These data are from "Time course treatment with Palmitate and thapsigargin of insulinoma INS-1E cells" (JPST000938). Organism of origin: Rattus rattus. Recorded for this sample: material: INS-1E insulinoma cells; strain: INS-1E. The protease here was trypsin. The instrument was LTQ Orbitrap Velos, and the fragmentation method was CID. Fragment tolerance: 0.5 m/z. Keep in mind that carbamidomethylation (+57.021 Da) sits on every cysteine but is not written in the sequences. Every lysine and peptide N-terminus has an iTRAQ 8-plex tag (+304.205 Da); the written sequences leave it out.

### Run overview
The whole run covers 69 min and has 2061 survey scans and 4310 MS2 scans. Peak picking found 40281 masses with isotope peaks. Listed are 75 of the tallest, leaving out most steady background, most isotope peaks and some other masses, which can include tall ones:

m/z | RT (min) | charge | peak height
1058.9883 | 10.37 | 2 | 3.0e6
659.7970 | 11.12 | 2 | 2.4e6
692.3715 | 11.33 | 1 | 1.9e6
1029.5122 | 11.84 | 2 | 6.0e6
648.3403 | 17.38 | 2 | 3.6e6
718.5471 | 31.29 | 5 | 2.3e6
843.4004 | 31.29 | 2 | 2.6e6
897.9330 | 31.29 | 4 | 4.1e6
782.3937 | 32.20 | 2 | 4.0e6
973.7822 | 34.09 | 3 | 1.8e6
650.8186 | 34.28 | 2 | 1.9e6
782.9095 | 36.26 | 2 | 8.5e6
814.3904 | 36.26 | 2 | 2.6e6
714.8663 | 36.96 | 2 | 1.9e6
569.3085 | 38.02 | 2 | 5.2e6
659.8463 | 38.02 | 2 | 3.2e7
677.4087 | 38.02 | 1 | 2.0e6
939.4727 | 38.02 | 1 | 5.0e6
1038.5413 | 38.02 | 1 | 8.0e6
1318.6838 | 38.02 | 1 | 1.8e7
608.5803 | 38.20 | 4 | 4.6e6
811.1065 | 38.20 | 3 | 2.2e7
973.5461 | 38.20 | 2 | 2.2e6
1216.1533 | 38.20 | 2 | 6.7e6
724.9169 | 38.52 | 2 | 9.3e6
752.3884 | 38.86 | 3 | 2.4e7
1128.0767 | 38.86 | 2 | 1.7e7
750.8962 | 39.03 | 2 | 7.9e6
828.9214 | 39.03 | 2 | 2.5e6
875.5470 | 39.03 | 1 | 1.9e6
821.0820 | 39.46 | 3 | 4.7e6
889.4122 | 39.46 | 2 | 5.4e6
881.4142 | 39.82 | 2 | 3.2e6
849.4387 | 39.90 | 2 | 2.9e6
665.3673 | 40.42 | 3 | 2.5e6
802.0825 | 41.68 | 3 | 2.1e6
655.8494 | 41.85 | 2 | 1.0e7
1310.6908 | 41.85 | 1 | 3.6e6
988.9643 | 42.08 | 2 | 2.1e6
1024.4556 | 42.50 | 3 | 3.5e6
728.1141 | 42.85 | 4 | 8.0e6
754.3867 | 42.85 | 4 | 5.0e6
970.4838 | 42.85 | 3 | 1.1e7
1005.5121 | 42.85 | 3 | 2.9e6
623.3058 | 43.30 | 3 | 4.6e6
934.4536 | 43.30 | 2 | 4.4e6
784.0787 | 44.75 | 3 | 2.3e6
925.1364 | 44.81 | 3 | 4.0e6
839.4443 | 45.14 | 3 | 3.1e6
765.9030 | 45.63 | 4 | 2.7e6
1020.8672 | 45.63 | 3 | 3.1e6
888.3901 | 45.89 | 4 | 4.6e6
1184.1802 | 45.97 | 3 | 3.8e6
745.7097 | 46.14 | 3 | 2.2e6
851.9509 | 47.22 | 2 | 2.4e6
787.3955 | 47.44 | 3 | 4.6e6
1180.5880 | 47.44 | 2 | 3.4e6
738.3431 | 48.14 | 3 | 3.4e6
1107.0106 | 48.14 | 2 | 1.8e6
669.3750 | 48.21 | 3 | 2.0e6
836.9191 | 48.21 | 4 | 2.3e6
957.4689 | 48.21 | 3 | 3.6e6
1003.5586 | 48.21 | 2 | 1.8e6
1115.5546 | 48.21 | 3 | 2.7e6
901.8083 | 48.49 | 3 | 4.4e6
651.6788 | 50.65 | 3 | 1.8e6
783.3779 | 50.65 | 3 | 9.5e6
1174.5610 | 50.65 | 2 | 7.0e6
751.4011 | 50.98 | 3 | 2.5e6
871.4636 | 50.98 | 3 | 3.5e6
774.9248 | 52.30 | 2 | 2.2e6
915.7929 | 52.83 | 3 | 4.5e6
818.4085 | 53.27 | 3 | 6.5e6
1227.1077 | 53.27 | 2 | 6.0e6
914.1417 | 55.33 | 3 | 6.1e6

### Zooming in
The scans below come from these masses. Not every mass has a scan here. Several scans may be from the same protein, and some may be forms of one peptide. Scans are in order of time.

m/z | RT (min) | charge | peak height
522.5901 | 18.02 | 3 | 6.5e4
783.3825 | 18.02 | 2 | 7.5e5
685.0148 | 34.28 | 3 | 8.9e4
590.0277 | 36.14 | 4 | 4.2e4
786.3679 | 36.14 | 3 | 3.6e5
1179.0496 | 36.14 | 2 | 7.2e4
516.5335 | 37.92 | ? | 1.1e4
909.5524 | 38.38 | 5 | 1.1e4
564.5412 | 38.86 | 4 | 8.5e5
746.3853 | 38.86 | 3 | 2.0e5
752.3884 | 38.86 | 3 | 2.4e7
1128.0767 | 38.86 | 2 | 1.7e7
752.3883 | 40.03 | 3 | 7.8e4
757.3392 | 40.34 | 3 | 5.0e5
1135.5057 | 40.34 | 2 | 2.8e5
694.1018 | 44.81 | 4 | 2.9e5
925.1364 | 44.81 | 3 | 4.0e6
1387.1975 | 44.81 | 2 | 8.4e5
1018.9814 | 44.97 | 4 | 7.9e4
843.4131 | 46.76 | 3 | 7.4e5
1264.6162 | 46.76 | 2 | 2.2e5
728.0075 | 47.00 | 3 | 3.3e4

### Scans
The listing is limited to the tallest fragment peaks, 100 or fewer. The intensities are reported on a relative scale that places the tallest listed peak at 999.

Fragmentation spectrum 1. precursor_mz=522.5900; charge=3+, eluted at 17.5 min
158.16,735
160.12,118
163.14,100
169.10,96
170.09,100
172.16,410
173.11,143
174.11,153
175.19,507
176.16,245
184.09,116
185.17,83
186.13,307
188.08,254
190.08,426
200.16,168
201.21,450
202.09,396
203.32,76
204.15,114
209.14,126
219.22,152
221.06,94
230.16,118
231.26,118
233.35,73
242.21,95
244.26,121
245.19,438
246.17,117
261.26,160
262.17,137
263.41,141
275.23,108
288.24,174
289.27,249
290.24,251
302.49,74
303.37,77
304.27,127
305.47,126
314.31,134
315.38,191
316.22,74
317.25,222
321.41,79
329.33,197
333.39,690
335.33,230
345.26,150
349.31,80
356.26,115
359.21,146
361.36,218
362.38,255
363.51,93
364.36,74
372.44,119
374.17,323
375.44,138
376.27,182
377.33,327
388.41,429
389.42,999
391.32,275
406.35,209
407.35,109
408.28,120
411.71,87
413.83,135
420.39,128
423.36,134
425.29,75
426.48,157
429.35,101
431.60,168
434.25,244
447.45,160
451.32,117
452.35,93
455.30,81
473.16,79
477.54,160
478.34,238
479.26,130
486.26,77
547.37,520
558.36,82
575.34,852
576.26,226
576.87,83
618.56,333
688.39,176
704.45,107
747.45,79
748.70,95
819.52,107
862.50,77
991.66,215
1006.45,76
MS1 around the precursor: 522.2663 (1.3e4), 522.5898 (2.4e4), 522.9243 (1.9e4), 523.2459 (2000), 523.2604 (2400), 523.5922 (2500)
Matched peaks:
ion	m/z
y5	575.34
y1-17	158.16
b2	547.37
y1	175.19
b3	618.56
y3	391.32
y2	290.24
b1	434.25
y4	478.34
y5 13C	576.26
b6	991.66
a1	406.35
y5^2	288.24
y6	704.45
y7	819.52
b4	747.45
b5	862.50
Sequence: ELAEDEPSTDR
Estimated confidence: 99%

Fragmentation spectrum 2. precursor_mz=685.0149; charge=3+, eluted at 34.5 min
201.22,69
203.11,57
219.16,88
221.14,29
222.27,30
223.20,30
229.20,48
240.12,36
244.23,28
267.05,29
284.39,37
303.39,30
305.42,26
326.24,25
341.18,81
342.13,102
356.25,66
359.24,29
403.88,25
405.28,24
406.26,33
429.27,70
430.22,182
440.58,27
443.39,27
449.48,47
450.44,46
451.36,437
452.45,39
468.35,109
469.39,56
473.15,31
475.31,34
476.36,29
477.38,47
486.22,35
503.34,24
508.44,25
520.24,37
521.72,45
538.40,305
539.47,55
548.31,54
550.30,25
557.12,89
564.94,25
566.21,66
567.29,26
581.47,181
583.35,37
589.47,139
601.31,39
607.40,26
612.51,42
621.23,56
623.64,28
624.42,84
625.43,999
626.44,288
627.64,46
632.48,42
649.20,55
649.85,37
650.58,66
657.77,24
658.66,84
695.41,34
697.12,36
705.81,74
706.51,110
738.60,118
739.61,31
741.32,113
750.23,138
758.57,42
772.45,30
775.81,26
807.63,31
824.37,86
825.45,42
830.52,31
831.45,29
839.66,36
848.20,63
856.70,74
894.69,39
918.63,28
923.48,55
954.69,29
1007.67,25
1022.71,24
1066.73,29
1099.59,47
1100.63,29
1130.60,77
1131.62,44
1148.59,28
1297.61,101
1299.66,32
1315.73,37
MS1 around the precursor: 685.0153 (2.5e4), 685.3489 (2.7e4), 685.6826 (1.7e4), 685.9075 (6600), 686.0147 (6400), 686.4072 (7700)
Matched peaks:
ion	m/z
y3	625.43
y1	451.36
y2	538.40
y3 13C	626.44
b2	581.47
y4	738.60
b3	741.32
b1	468.35
b8-18	1297.61
b8^2	658.66
y2 13C	539.47
b6	1099.59
y1 13C	452.45
b8	1315.73
y5	839.66
y4 13C	739.61
y6	954.69
b6 13C	1100.63
y3-18	607.40
Sequence: YICDN[+0.9840]QDTISSK
Estimated confidence: 90%

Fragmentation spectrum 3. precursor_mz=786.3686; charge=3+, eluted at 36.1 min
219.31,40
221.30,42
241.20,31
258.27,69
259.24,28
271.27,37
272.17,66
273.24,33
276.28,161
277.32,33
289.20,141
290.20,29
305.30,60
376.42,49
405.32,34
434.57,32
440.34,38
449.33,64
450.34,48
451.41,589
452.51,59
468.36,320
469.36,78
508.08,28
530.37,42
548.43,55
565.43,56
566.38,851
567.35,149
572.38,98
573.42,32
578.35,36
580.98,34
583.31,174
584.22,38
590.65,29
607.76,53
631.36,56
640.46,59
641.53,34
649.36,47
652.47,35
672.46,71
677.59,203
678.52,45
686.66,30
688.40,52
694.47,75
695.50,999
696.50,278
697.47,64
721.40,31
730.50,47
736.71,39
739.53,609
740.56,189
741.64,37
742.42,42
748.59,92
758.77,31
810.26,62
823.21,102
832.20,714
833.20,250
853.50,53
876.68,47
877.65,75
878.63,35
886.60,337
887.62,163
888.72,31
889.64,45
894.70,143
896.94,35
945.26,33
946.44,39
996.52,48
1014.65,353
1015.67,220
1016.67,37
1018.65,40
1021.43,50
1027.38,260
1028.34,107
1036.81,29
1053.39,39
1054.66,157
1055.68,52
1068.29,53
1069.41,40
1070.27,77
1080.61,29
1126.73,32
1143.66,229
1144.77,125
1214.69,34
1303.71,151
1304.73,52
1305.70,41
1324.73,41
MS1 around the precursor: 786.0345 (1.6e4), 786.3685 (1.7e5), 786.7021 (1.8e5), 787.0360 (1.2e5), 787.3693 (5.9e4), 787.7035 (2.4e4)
Matched peaks:
ion	m/z
y3	695.50
y2	566.38
b11^2	832.20
b4	739.53
y1	451.41
b6	1014.65
b5	886.60
b1	468.36
y3 13C	696.50
b7	1143.66
b6 13C	1015.67
b4 13C	740.56
b2	583.31
b5 13C	887.62
y6	1054.66
b8	1303.71
y2 13C	567.35
y5	894.70
b7 13C	1144.77
b11-18^2	823.21
b7^2	572.38
y4-18	748.59
b1 13C	469.36
y8^2	672.46
b3	640.46
y1 13C	452.51
b2-18	565.43
y2-18	548.43
y6 13C	1055.68
b8 13C	1304.73
a1	440.34
b2 13C	584.22
y7	1214.69
Sequence: YN[+0.9840]GVFQECCQAEDK
Estimated confidence: 98%

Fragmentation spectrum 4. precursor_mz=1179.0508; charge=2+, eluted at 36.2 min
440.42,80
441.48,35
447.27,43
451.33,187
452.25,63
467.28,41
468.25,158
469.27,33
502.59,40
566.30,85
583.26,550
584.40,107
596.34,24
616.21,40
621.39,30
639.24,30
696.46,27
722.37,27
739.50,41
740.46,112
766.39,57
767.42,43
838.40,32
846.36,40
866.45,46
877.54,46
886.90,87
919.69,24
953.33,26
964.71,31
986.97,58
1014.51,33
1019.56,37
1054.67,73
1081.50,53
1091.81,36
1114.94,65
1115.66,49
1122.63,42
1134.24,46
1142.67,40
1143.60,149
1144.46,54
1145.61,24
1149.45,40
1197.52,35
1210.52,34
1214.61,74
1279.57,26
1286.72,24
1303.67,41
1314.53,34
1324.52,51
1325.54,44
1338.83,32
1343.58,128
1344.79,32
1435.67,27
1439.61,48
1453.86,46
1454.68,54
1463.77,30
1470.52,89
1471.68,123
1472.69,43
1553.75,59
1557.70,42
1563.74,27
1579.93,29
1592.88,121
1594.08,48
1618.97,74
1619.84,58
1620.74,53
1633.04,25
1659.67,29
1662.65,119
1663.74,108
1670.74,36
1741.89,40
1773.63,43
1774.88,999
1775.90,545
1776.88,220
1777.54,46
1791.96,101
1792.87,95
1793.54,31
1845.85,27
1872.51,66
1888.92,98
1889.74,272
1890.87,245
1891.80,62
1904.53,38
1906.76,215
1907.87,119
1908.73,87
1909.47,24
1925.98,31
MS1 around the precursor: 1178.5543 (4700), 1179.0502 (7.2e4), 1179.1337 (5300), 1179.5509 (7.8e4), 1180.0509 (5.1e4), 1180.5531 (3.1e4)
Same neutral mass as scan 3, in a different charge state and at about the same time. Shared peaks include scan 3's b1, b2, b4, b6, b7, b8, y1 and y7.
Matched peaks:
ion	m/z
y12	1774.88
b2	583.26
y12 13C	1775.90
y13 or b13-17	1889.74
b13	1906.76
y1	451.33
b1	468.25
b7	1143.60
y8	1343.58
y9	1471.68
b13 13C	1907.87
b11	1662.65
b11 13C	1663.74
b2 13C	584.40
y2 or b2-17	566.30
a1	440.42
y7	1214.61
y1 13C	452.25
y4	766.39
b7 13C	1144.46
y9-17	1454.68
y5-17	877.54
y9 13C	1472.69
b8	1303.67
b4	739.50
y7-17	1197.52
b6	1014.51
b1 13C	469.27
a9	1435.67
b4-17	722.37
Sequence: YN[+0.9840]GVFQECCQAEDK
Estimated confidence: 98%

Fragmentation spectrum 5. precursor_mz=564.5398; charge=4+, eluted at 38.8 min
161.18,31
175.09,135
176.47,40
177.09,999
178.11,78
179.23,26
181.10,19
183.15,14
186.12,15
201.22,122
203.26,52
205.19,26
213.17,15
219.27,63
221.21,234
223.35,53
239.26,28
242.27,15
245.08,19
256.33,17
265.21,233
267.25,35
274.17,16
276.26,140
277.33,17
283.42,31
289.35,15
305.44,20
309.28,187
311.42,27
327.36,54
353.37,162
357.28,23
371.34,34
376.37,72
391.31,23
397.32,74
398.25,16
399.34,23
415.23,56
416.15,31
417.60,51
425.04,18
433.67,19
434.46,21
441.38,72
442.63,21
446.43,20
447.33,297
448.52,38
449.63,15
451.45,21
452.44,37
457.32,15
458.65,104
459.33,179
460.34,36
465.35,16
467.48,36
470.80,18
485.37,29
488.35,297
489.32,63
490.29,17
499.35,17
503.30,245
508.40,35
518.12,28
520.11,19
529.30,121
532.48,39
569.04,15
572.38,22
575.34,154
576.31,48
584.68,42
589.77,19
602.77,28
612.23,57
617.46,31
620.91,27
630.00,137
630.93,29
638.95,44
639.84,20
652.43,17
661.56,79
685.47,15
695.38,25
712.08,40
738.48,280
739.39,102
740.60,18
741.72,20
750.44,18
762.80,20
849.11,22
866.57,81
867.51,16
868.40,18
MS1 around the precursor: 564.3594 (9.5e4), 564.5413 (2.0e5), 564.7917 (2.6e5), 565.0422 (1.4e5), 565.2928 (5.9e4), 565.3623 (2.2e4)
Matched peaks:
ion	m/z
b2	447.33
y4	488.35
y6	738.48
b4^2	309.28
y5	575.34
y2	276.26
b10-18^2	630.00
y1	175.09
y6 13C	739.39
y7	866.57
y11^2	661.56
b1	376.37
y4 13C	489.32
y5 13C	576.31
b10^2	638.95
y12^2	712.08
a3	532.48
b2 13C	448.52
b4	617.46
y3	391.31
y7 13C	867.51
Sequence: AAIGDTTVQDIQYSPDTR
Estimated confidence: 99%

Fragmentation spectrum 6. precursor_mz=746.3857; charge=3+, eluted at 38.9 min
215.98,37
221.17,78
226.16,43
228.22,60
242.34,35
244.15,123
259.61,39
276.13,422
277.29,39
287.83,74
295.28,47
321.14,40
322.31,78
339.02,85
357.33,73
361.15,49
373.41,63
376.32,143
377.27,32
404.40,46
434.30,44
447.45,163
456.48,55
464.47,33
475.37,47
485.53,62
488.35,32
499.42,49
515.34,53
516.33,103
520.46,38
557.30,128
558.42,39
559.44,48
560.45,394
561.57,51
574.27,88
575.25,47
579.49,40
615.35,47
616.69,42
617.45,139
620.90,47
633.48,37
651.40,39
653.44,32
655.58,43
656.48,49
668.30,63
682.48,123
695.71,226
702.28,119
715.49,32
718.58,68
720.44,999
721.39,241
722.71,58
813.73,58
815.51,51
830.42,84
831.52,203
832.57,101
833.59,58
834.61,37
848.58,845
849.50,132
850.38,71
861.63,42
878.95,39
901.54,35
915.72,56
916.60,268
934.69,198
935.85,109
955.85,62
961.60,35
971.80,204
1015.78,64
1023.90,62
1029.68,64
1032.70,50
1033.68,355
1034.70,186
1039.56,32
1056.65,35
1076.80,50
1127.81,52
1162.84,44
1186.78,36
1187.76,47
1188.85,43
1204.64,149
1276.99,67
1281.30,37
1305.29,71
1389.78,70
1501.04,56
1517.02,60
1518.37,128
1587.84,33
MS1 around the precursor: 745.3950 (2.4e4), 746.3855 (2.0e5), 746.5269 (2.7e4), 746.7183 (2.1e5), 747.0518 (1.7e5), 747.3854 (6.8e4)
Matched peaks: no assignments
Sequence: not identified

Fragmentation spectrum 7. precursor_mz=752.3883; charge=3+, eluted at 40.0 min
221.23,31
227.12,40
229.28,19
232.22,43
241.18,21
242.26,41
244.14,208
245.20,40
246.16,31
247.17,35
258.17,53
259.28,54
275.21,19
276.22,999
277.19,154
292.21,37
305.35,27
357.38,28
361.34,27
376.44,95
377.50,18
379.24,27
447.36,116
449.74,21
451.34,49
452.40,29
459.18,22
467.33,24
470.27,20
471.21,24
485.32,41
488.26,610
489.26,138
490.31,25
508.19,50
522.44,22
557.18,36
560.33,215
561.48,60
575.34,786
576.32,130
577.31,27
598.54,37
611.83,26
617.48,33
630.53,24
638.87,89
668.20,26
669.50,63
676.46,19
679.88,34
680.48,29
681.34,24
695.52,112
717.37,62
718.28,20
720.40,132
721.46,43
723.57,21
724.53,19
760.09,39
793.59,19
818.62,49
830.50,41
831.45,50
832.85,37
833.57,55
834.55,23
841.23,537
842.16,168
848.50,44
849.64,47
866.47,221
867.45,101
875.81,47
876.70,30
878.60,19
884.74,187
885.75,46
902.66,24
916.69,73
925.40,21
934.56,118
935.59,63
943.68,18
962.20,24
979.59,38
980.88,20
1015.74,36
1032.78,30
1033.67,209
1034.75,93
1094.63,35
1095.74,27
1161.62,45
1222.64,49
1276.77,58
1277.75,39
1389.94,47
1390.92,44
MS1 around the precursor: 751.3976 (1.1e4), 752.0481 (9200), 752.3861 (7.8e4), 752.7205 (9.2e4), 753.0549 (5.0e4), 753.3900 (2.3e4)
The same neutral mass as scan 5, in a different charge state. Shared peaks include scan 5's b1, b2, b4, b10^2, y2, y4, y5 and y7.
Matched peaks:
ion	m/z
y2	276.22
y5	575.34
y4	488.26
b13^2	841.23
y7	866.47
b3	560.33
b8	1033.67
b14^2	884.74
y4 13C	489.26
y6-18	720.40
y5 13C	576.32
b7	934.56
b2	447.36
b11^2	695.52
y7 13C	867.45
b1	376.44
b8 13C	1034.75
b10^2	638.87
b7 13C	935.59
b3 13C	561.48
b10	1276.77
b6	833.57
y2-18	258.17
y10	1222.64
b11	1389.94
b9	1161.62
b11 13C	1390.92
b10 13C	1277.75
y8	979.59
y9	1094.63
b4	617.48
y9 13C	1095.74
y10^2	611.83
b6 13C	834.55
y4-18	470.27
b1 13C	377.50
Sequence: AAIGDTTVQDIQYSPDTR
Estimated confidence: 99%

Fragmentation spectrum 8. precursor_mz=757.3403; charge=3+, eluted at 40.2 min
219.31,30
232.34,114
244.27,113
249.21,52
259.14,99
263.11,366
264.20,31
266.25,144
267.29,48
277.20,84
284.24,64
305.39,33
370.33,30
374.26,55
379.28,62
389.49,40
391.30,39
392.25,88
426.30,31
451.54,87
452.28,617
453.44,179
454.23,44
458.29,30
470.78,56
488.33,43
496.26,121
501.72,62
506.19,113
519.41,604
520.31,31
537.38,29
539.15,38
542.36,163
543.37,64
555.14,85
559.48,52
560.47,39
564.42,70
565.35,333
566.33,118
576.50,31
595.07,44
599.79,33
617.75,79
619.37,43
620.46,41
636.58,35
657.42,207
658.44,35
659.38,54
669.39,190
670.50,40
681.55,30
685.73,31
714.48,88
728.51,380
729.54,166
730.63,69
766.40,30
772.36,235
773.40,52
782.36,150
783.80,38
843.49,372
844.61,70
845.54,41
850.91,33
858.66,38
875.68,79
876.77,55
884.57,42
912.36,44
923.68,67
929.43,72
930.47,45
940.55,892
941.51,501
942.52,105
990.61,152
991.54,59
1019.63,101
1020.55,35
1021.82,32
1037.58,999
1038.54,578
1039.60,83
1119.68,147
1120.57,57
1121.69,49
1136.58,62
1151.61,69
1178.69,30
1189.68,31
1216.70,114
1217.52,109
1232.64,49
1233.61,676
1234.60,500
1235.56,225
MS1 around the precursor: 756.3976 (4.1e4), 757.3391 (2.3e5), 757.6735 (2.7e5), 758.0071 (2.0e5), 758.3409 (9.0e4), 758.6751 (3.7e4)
Matched peaks:
ion	m/z
y9	1037.58
y8	940.55
b7	1233.61
b1	452.28
y9^2	519.41
y9 13C	1038.54
y8 13C	941.51
b7 13C	1234.60
b3	728.51
y7 or b4	843.49
b2	565.35
y6	772.36
y5	657.42
b1 13C	453.44
b3 13C	729.54
y4	542.36
b5	990.61
b6	1119.68
b2 13C	566.33
y2	232.34
b7-17	1216.70
b7-17 13C	1217.52
y12^2 or b9^2	714.48
y10	1151.61
y4 13C	543.37
y3	379.28
b5 13C	991.54
b6 13C	1120.57
y8^2	470.78
y6 13C	773.40
y5 13C	658.44
y10^2	576.50
Sequence: M[+15.9949]LYDM[+15.9949]ENPPADDYFGR
Estimated confidence: 99%

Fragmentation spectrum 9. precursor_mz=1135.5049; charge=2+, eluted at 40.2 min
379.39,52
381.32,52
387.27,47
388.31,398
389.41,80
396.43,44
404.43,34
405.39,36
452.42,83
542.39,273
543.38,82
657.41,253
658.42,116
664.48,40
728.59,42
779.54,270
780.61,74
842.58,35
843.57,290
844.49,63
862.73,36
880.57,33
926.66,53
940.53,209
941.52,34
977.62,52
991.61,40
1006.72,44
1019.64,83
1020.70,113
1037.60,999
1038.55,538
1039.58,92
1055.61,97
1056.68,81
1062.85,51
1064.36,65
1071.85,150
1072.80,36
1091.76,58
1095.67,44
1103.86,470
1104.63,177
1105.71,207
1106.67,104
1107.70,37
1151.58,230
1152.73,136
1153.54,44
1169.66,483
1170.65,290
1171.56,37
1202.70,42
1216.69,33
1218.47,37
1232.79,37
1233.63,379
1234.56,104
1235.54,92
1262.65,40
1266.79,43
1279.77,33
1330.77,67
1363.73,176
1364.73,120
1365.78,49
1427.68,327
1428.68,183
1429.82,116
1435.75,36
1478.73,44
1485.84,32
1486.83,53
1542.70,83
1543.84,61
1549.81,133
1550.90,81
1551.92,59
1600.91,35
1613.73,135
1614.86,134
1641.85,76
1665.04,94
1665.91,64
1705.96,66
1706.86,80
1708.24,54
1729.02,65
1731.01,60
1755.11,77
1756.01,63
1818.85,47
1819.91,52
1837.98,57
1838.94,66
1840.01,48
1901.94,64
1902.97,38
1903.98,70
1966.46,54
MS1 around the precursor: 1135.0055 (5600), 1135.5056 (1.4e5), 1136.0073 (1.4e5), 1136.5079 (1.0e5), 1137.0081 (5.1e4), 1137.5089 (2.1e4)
The same neutral mass as scan 8, in a different charge state and at about the same time. The peaks in common include that scan's b3, b7, y3, y4, y5, y8, y9 and y10.
Matched peaks:
ion	m/z
y9	1037.60
y9 13C	1038.55
b7	1233.63
y12	1427.68
b4 or y7	843.57
y4	542.39
y5	657.41
y10	1151.58
y8	940.53
y12 13C	1428.68
y10 13C	1152.73
b11	1613.73
b11 13C	1614.86
y5 13C	658.42
b7 13C	1234.56
y9-18	1019.64
b1	452.42
y13	1542.70
y4 13C	543.38
b8	1330.77
y13 13C	1543.84
y3	379.39
y15 13C	1819.91
y15	1818.85
b3	728.59
y11-18	1262.65
y8 13C	941.52
b7-17	1216.69
Sequence: M[+15.9949]LYDM[+15.9949]ENPPADDYFGR
Estimated confidence: 99%

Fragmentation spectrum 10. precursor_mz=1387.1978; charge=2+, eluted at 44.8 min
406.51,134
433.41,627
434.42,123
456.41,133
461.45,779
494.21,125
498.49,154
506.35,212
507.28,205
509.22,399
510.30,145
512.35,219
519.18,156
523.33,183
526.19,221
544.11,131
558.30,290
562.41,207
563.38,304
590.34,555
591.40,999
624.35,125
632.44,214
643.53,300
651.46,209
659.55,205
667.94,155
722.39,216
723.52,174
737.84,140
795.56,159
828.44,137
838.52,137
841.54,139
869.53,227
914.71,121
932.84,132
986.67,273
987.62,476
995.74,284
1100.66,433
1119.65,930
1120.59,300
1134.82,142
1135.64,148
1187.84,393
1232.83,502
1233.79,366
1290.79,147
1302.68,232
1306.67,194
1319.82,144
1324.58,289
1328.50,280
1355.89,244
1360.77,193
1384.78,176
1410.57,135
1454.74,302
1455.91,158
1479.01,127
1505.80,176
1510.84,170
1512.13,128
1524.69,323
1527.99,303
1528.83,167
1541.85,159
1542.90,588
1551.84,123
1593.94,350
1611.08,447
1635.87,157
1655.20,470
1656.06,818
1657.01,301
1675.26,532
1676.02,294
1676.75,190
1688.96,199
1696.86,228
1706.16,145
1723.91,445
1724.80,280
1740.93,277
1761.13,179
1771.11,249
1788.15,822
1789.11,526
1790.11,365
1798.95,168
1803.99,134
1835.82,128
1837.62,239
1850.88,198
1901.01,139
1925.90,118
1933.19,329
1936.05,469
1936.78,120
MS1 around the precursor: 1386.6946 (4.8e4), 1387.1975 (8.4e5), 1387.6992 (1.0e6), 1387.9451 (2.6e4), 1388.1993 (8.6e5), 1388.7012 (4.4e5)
Matched peaks:
ion	m/z
b8	1119.65
b14	1788.15
b2	461.45
a2	433.41
b3	590.34
b14 13C	1789.11
b9	1232.83
y16	1655.20
b9 13C	1233.79
b12	1527.99
y14	1454.74
b8 13C	1120.59
y10 or b7-18	986.67
a3	562.41
a4	659.55
b12 13C	1528.83
y15	1541.85
y14 13C	1455.91
b10	1319.82
Sequence: GVEPSTEDLSAHM[+15.9949]LPLDSQGASLV
Estimated confidence: 90%

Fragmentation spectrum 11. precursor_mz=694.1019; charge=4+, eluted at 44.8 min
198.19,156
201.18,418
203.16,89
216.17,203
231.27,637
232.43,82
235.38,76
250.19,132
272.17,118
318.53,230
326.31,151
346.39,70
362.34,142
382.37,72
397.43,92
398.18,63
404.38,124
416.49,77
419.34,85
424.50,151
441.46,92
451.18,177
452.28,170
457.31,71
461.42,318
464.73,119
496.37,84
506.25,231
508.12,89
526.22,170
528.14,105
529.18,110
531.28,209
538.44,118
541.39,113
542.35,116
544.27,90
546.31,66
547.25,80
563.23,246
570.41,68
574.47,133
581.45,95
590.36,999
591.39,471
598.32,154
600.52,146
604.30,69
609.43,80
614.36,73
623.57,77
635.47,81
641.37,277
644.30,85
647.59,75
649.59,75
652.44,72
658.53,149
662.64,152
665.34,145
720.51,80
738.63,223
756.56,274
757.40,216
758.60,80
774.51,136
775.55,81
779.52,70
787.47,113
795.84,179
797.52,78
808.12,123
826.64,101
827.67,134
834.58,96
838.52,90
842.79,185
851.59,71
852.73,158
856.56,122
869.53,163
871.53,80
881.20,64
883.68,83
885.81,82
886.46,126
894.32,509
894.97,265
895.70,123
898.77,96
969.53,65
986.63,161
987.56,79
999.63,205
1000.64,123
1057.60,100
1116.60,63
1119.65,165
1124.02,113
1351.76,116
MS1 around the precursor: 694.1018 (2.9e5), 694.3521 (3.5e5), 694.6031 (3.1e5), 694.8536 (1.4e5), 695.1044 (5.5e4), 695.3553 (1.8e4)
The same neutral mass as scan 10, in a different charge state and at about the same time. Shared peaks include scan 10's b2, b3 and b8.
Matched peaks:
ion	m/z
b3	590.36
y2	231.27
b14^2	894.32
b3 13C	591.39
b2	461.42
b16^2	999.63
b8	1119.65
y10	986.63
b1	362.34
b5	774.51
y6	574.47
y17^2 or b14-18^2	885.81
b5 13C	775.55
y9-18	871.53
y10 13C	987.56
y10-17	969.53
Sequence: GVEPSTEDLSAHM[+15.9949]LPLDSQGASLV
Estimated confidence: 90%

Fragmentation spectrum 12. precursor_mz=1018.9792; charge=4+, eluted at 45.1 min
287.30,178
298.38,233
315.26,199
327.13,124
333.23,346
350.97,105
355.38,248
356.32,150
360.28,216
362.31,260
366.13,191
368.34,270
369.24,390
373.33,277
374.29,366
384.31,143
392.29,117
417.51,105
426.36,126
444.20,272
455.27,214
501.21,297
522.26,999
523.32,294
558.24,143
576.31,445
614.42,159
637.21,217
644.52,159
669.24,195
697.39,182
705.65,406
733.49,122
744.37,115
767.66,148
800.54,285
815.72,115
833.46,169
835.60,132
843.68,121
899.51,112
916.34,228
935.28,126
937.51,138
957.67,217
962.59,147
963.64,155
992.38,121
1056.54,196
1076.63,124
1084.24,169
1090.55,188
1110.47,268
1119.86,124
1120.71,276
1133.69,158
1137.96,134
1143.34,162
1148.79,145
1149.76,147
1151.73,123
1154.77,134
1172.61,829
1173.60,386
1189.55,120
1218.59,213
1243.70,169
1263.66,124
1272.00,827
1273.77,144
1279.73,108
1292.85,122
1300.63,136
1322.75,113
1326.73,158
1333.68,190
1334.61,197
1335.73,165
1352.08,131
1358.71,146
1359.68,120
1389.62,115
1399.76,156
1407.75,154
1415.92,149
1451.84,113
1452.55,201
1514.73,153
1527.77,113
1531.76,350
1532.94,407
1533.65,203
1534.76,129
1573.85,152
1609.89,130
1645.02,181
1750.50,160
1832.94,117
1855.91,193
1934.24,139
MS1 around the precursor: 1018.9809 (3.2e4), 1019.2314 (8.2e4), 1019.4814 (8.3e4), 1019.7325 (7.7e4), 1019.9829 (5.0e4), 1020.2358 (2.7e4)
Matched peaks:
ion	m/z
y4	522.26
y9	1172.61
b21^2	1272.00
y12 13C	1532.94
b4	705.65
y9 13C	1173.60
y12	1531.76
y4 13C	523.32
y6	800.54
b18^2	1110.47
y5	637.21
y22^2	1334.61
b6	833.46
y12-17	1514.73
b7	962.59
b19-18^2	1149.76
b9	1148.79
b1	392.29
y25^2	1527.77
Sequence: SAELGAEGEEQESVVQRDPPEPDFPFQYDPSYR
Estimated confidence: 90%

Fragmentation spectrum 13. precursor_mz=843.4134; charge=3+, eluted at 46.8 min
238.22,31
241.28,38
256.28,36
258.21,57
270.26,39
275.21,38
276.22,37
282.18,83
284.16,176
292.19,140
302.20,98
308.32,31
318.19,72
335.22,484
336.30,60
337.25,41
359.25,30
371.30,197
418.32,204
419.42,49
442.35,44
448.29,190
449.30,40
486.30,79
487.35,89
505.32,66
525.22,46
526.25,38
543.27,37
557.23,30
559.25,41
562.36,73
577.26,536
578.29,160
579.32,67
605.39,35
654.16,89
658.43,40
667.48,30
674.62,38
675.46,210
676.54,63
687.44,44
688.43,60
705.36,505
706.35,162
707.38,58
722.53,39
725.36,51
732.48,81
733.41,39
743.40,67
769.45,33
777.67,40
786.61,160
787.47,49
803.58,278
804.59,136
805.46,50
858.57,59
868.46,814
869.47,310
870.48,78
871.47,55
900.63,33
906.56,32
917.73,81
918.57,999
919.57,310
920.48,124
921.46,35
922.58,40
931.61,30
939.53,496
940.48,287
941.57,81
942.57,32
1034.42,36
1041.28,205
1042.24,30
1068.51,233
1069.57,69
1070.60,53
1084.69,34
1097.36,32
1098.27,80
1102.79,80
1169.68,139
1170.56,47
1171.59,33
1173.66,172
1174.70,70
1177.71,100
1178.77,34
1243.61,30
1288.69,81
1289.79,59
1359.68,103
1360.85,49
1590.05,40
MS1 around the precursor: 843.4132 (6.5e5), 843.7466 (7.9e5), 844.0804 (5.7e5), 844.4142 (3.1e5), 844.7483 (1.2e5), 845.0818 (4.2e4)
Matched peaks:
ion	m/z
b7	918.57
y6	868.46
y4	577.26
y5	705.36
y7	939.53
y2	335.22
b7 13C	919.57
y6 13C	869.47
y7 13C	940.48
b6	803.58
y8	1068.51
b4	675.46
b18^2	1041.28
b1	418.32
y3	448.29
b10	1173.66
y5 13C	706.35
b14-18^2	786.61
y4 13C	578.29
y9	1169.68
b6 13C	804.59
b12	1359.68
b20^2	1177.71
b2-18	487.35
b5	732.48
b11	1288.69
b9	1102.79
b3	562.36
y2-17	318.19
b10 13C	1174.70
y8 13C	1069.57
b2	505.32
b4 13C	676.54
b11 13C	1289.79
b1 13C	419.42
b12 13C	1360.85
y9 13C	1170.56
y5-18	687.44
y3 13C	449.30
b5 13C	733.41
b9-18	1084.69
b7-18	900.63
Sequence: LSGLGADPSADATEAYQELCR
Estimated confidence: 99%

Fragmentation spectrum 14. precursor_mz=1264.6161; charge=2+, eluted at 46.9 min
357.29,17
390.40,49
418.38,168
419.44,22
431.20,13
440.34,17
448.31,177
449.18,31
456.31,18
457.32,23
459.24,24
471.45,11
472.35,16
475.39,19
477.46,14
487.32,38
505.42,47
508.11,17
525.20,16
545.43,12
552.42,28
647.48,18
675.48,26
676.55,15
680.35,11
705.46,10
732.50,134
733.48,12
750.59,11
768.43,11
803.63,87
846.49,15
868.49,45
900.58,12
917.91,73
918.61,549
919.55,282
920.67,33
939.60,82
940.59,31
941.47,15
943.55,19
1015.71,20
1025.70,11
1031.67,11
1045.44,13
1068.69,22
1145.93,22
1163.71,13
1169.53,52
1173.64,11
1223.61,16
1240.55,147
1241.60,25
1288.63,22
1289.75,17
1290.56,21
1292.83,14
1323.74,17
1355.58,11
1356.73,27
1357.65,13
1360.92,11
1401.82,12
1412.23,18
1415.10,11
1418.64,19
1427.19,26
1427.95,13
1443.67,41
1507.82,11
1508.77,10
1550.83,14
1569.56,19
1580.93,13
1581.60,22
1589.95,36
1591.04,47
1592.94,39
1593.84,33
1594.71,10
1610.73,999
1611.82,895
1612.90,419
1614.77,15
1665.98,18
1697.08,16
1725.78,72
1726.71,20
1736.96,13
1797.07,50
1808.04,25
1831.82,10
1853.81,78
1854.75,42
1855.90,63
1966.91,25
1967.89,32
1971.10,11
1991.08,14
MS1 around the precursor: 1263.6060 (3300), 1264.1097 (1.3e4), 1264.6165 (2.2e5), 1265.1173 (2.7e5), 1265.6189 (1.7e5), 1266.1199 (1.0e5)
Same neutral mass as scan 13, at another charge and at about the same time. Shared peaks include that scan's b7, b11, y3, y5, y6, y7, y8 and y9.
Matched peaks:
ion	m/z
y14	1610.73
y14 13C	1611.82
b7	918.61
b7 13C	919.55
y3	448.31
b1	418.38
y10	1240.55
b5	732.50
b6	803.63
y7	939.60
y17	1853.81
y15	1725.78
y9	1169.53
a1	390.40
b2	505.42
y6	868.49
y17 13C	1854.75
b2-18	487.32
b14	1589.95
y18 13C	1967.89
y3 13C	449.18
y7 13C	940.59
b4	675.48
y10 13C	1241.60
y18	1966.91
b1 13C	419.44
b11	1288.63
y8	1068.69
y15 13C	1726.71
b11 13C	1289.75
b5 13C	733.48
y5	705.46
Sequence: LSGLGADPSADATEAYQELCR
Estimated confidence: 99%

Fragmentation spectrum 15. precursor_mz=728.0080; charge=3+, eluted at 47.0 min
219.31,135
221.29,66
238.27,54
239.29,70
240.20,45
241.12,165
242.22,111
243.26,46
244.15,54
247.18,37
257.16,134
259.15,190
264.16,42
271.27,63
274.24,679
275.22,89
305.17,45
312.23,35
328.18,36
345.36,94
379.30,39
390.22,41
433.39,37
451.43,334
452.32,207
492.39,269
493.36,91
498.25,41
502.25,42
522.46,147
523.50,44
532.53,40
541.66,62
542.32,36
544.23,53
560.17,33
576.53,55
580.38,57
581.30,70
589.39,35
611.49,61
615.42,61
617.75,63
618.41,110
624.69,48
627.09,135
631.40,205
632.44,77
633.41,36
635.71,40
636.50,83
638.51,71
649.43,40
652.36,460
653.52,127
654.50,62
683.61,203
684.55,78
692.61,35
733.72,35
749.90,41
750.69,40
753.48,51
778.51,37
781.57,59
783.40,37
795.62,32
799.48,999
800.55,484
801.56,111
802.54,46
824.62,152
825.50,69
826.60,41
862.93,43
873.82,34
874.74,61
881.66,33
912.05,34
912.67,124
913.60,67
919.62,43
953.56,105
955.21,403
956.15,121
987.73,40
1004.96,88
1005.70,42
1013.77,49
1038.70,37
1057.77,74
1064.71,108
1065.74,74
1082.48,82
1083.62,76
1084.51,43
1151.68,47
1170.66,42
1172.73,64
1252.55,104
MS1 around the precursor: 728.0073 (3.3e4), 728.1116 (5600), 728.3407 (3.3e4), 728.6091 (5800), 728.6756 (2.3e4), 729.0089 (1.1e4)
Matched peaks:
ion	m/z
y6	799.48
y2	274.24
y6 13C	800.55
y5	652.36
b14^2	955.21
y4	492.39
b10-18^2	683.61
b9-18^2	627.09
y2-17	257.16
y5 13C	653.52
y7	912.67
b6	953.56
b9-18	1252.55
y3	345.36
y4 13C	493.36
b7	1082.48
b3	638.51
b2	581.30
y7 13C	913.60
y10^2	615.42
b4	753.48
Sequence: M[+15.9949]EGN[+0.9840]AEESTLFCFAVR
Estimated confidence: 98%

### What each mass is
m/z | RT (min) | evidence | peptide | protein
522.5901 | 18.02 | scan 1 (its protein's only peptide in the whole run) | ELAEDEPSTDR | Hdgfl2 (rests on one peptide)
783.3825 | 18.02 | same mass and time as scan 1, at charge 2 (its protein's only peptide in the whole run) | ELAEDEPSTDR | Hdgfl2 (rests on one peptide)
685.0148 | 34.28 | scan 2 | YICDN[+0.9840]QDTISSK | ALB of Bos taurus, a contaminant
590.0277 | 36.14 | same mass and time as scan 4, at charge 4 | YN[+0.9840]GVFQECCQAEDK | ALB of Bos taurus, a contaminant
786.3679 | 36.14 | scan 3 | YN[+0.9840]GVFQECCQAEDK | ALB of Bos taurus, a contaminant
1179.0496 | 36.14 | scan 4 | YN[+0.9840]GVFQECCQAEDK | ALB of Bos taurus, a contaminant
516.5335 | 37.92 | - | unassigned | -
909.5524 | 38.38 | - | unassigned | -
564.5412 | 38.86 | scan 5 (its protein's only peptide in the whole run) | AAIGDTTVQDIQYSPDTR | Pbld (rests on one peptide)
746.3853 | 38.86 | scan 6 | unassigned | -
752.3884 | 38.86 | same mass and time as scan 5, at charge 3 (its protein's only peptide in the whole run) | AAIGDTTVQDIQYSPDTR | Pbld (rests on one peptide)
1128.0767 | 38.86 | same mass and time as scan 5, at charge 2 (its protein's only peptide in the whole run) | AAIGDTTVQDIQYSPDTR | Pbld (rests on one peptide)
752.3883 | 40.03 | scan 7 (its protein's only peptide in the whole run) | AAIGDTTVQDIQYSPDTR | Pbld (rests on one peptide)
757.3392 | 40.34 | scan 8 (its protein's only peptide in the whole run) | M[+15.9949]LYDM[+15.9949]ENPPADDYFGR | Lpp (rests on one peptide)
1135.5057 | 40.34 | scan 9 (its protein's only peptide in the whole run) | M[+15.9949]LYDM[+15.9949]ENPPADDYFGR | Lpp (rests on one peptide)
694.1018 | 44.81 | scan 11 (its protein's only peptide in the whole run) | GVEPSTEDLSAHM[+15.9949]LPLDSQGASLV | Ppp1r1a (rests on one peptide)
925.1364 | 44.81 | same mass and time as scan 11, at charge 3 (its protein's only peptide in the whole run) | GVEPSTEDLSAHM[+15.9949]LPLDSQGASLV | Ppp1r1a (rests on one peptide)
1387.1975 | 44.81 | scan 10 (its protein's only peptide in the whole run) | GVEPSTEDLSAHM[+15.9949]LPLDSQGASLV | Ppp1r1a (rests on one peptide)
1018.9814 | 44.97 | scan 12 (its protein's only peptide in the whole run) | SAELGAEGEEQESVVQRDPPEPDFPFQYDPSYR | Gprasp2 (rests on one peptide)
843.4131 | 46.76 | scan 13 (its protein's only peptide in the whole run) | LSGLGADPSADATEAYQELCR | Ptprn2 (rests on one peptide)
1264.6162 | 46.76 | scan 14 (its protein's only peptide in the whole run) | LSGLGADPSADATEAYQELCR | Ptprn2 (rests on one peptide)
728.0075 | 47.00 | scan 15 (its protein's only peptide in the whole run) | M[+15.9949]EGN[+0.9840]AEESTLFCFAVR | Cltc (rests on one peptide)

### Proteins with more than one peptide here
- Scans 2, 3 and 4: 2 peptides of Albumin (ALB, P02769, Bos taurus), a common contaminant. These scans cover residues 184-197 and 286-297 of its 607 residues.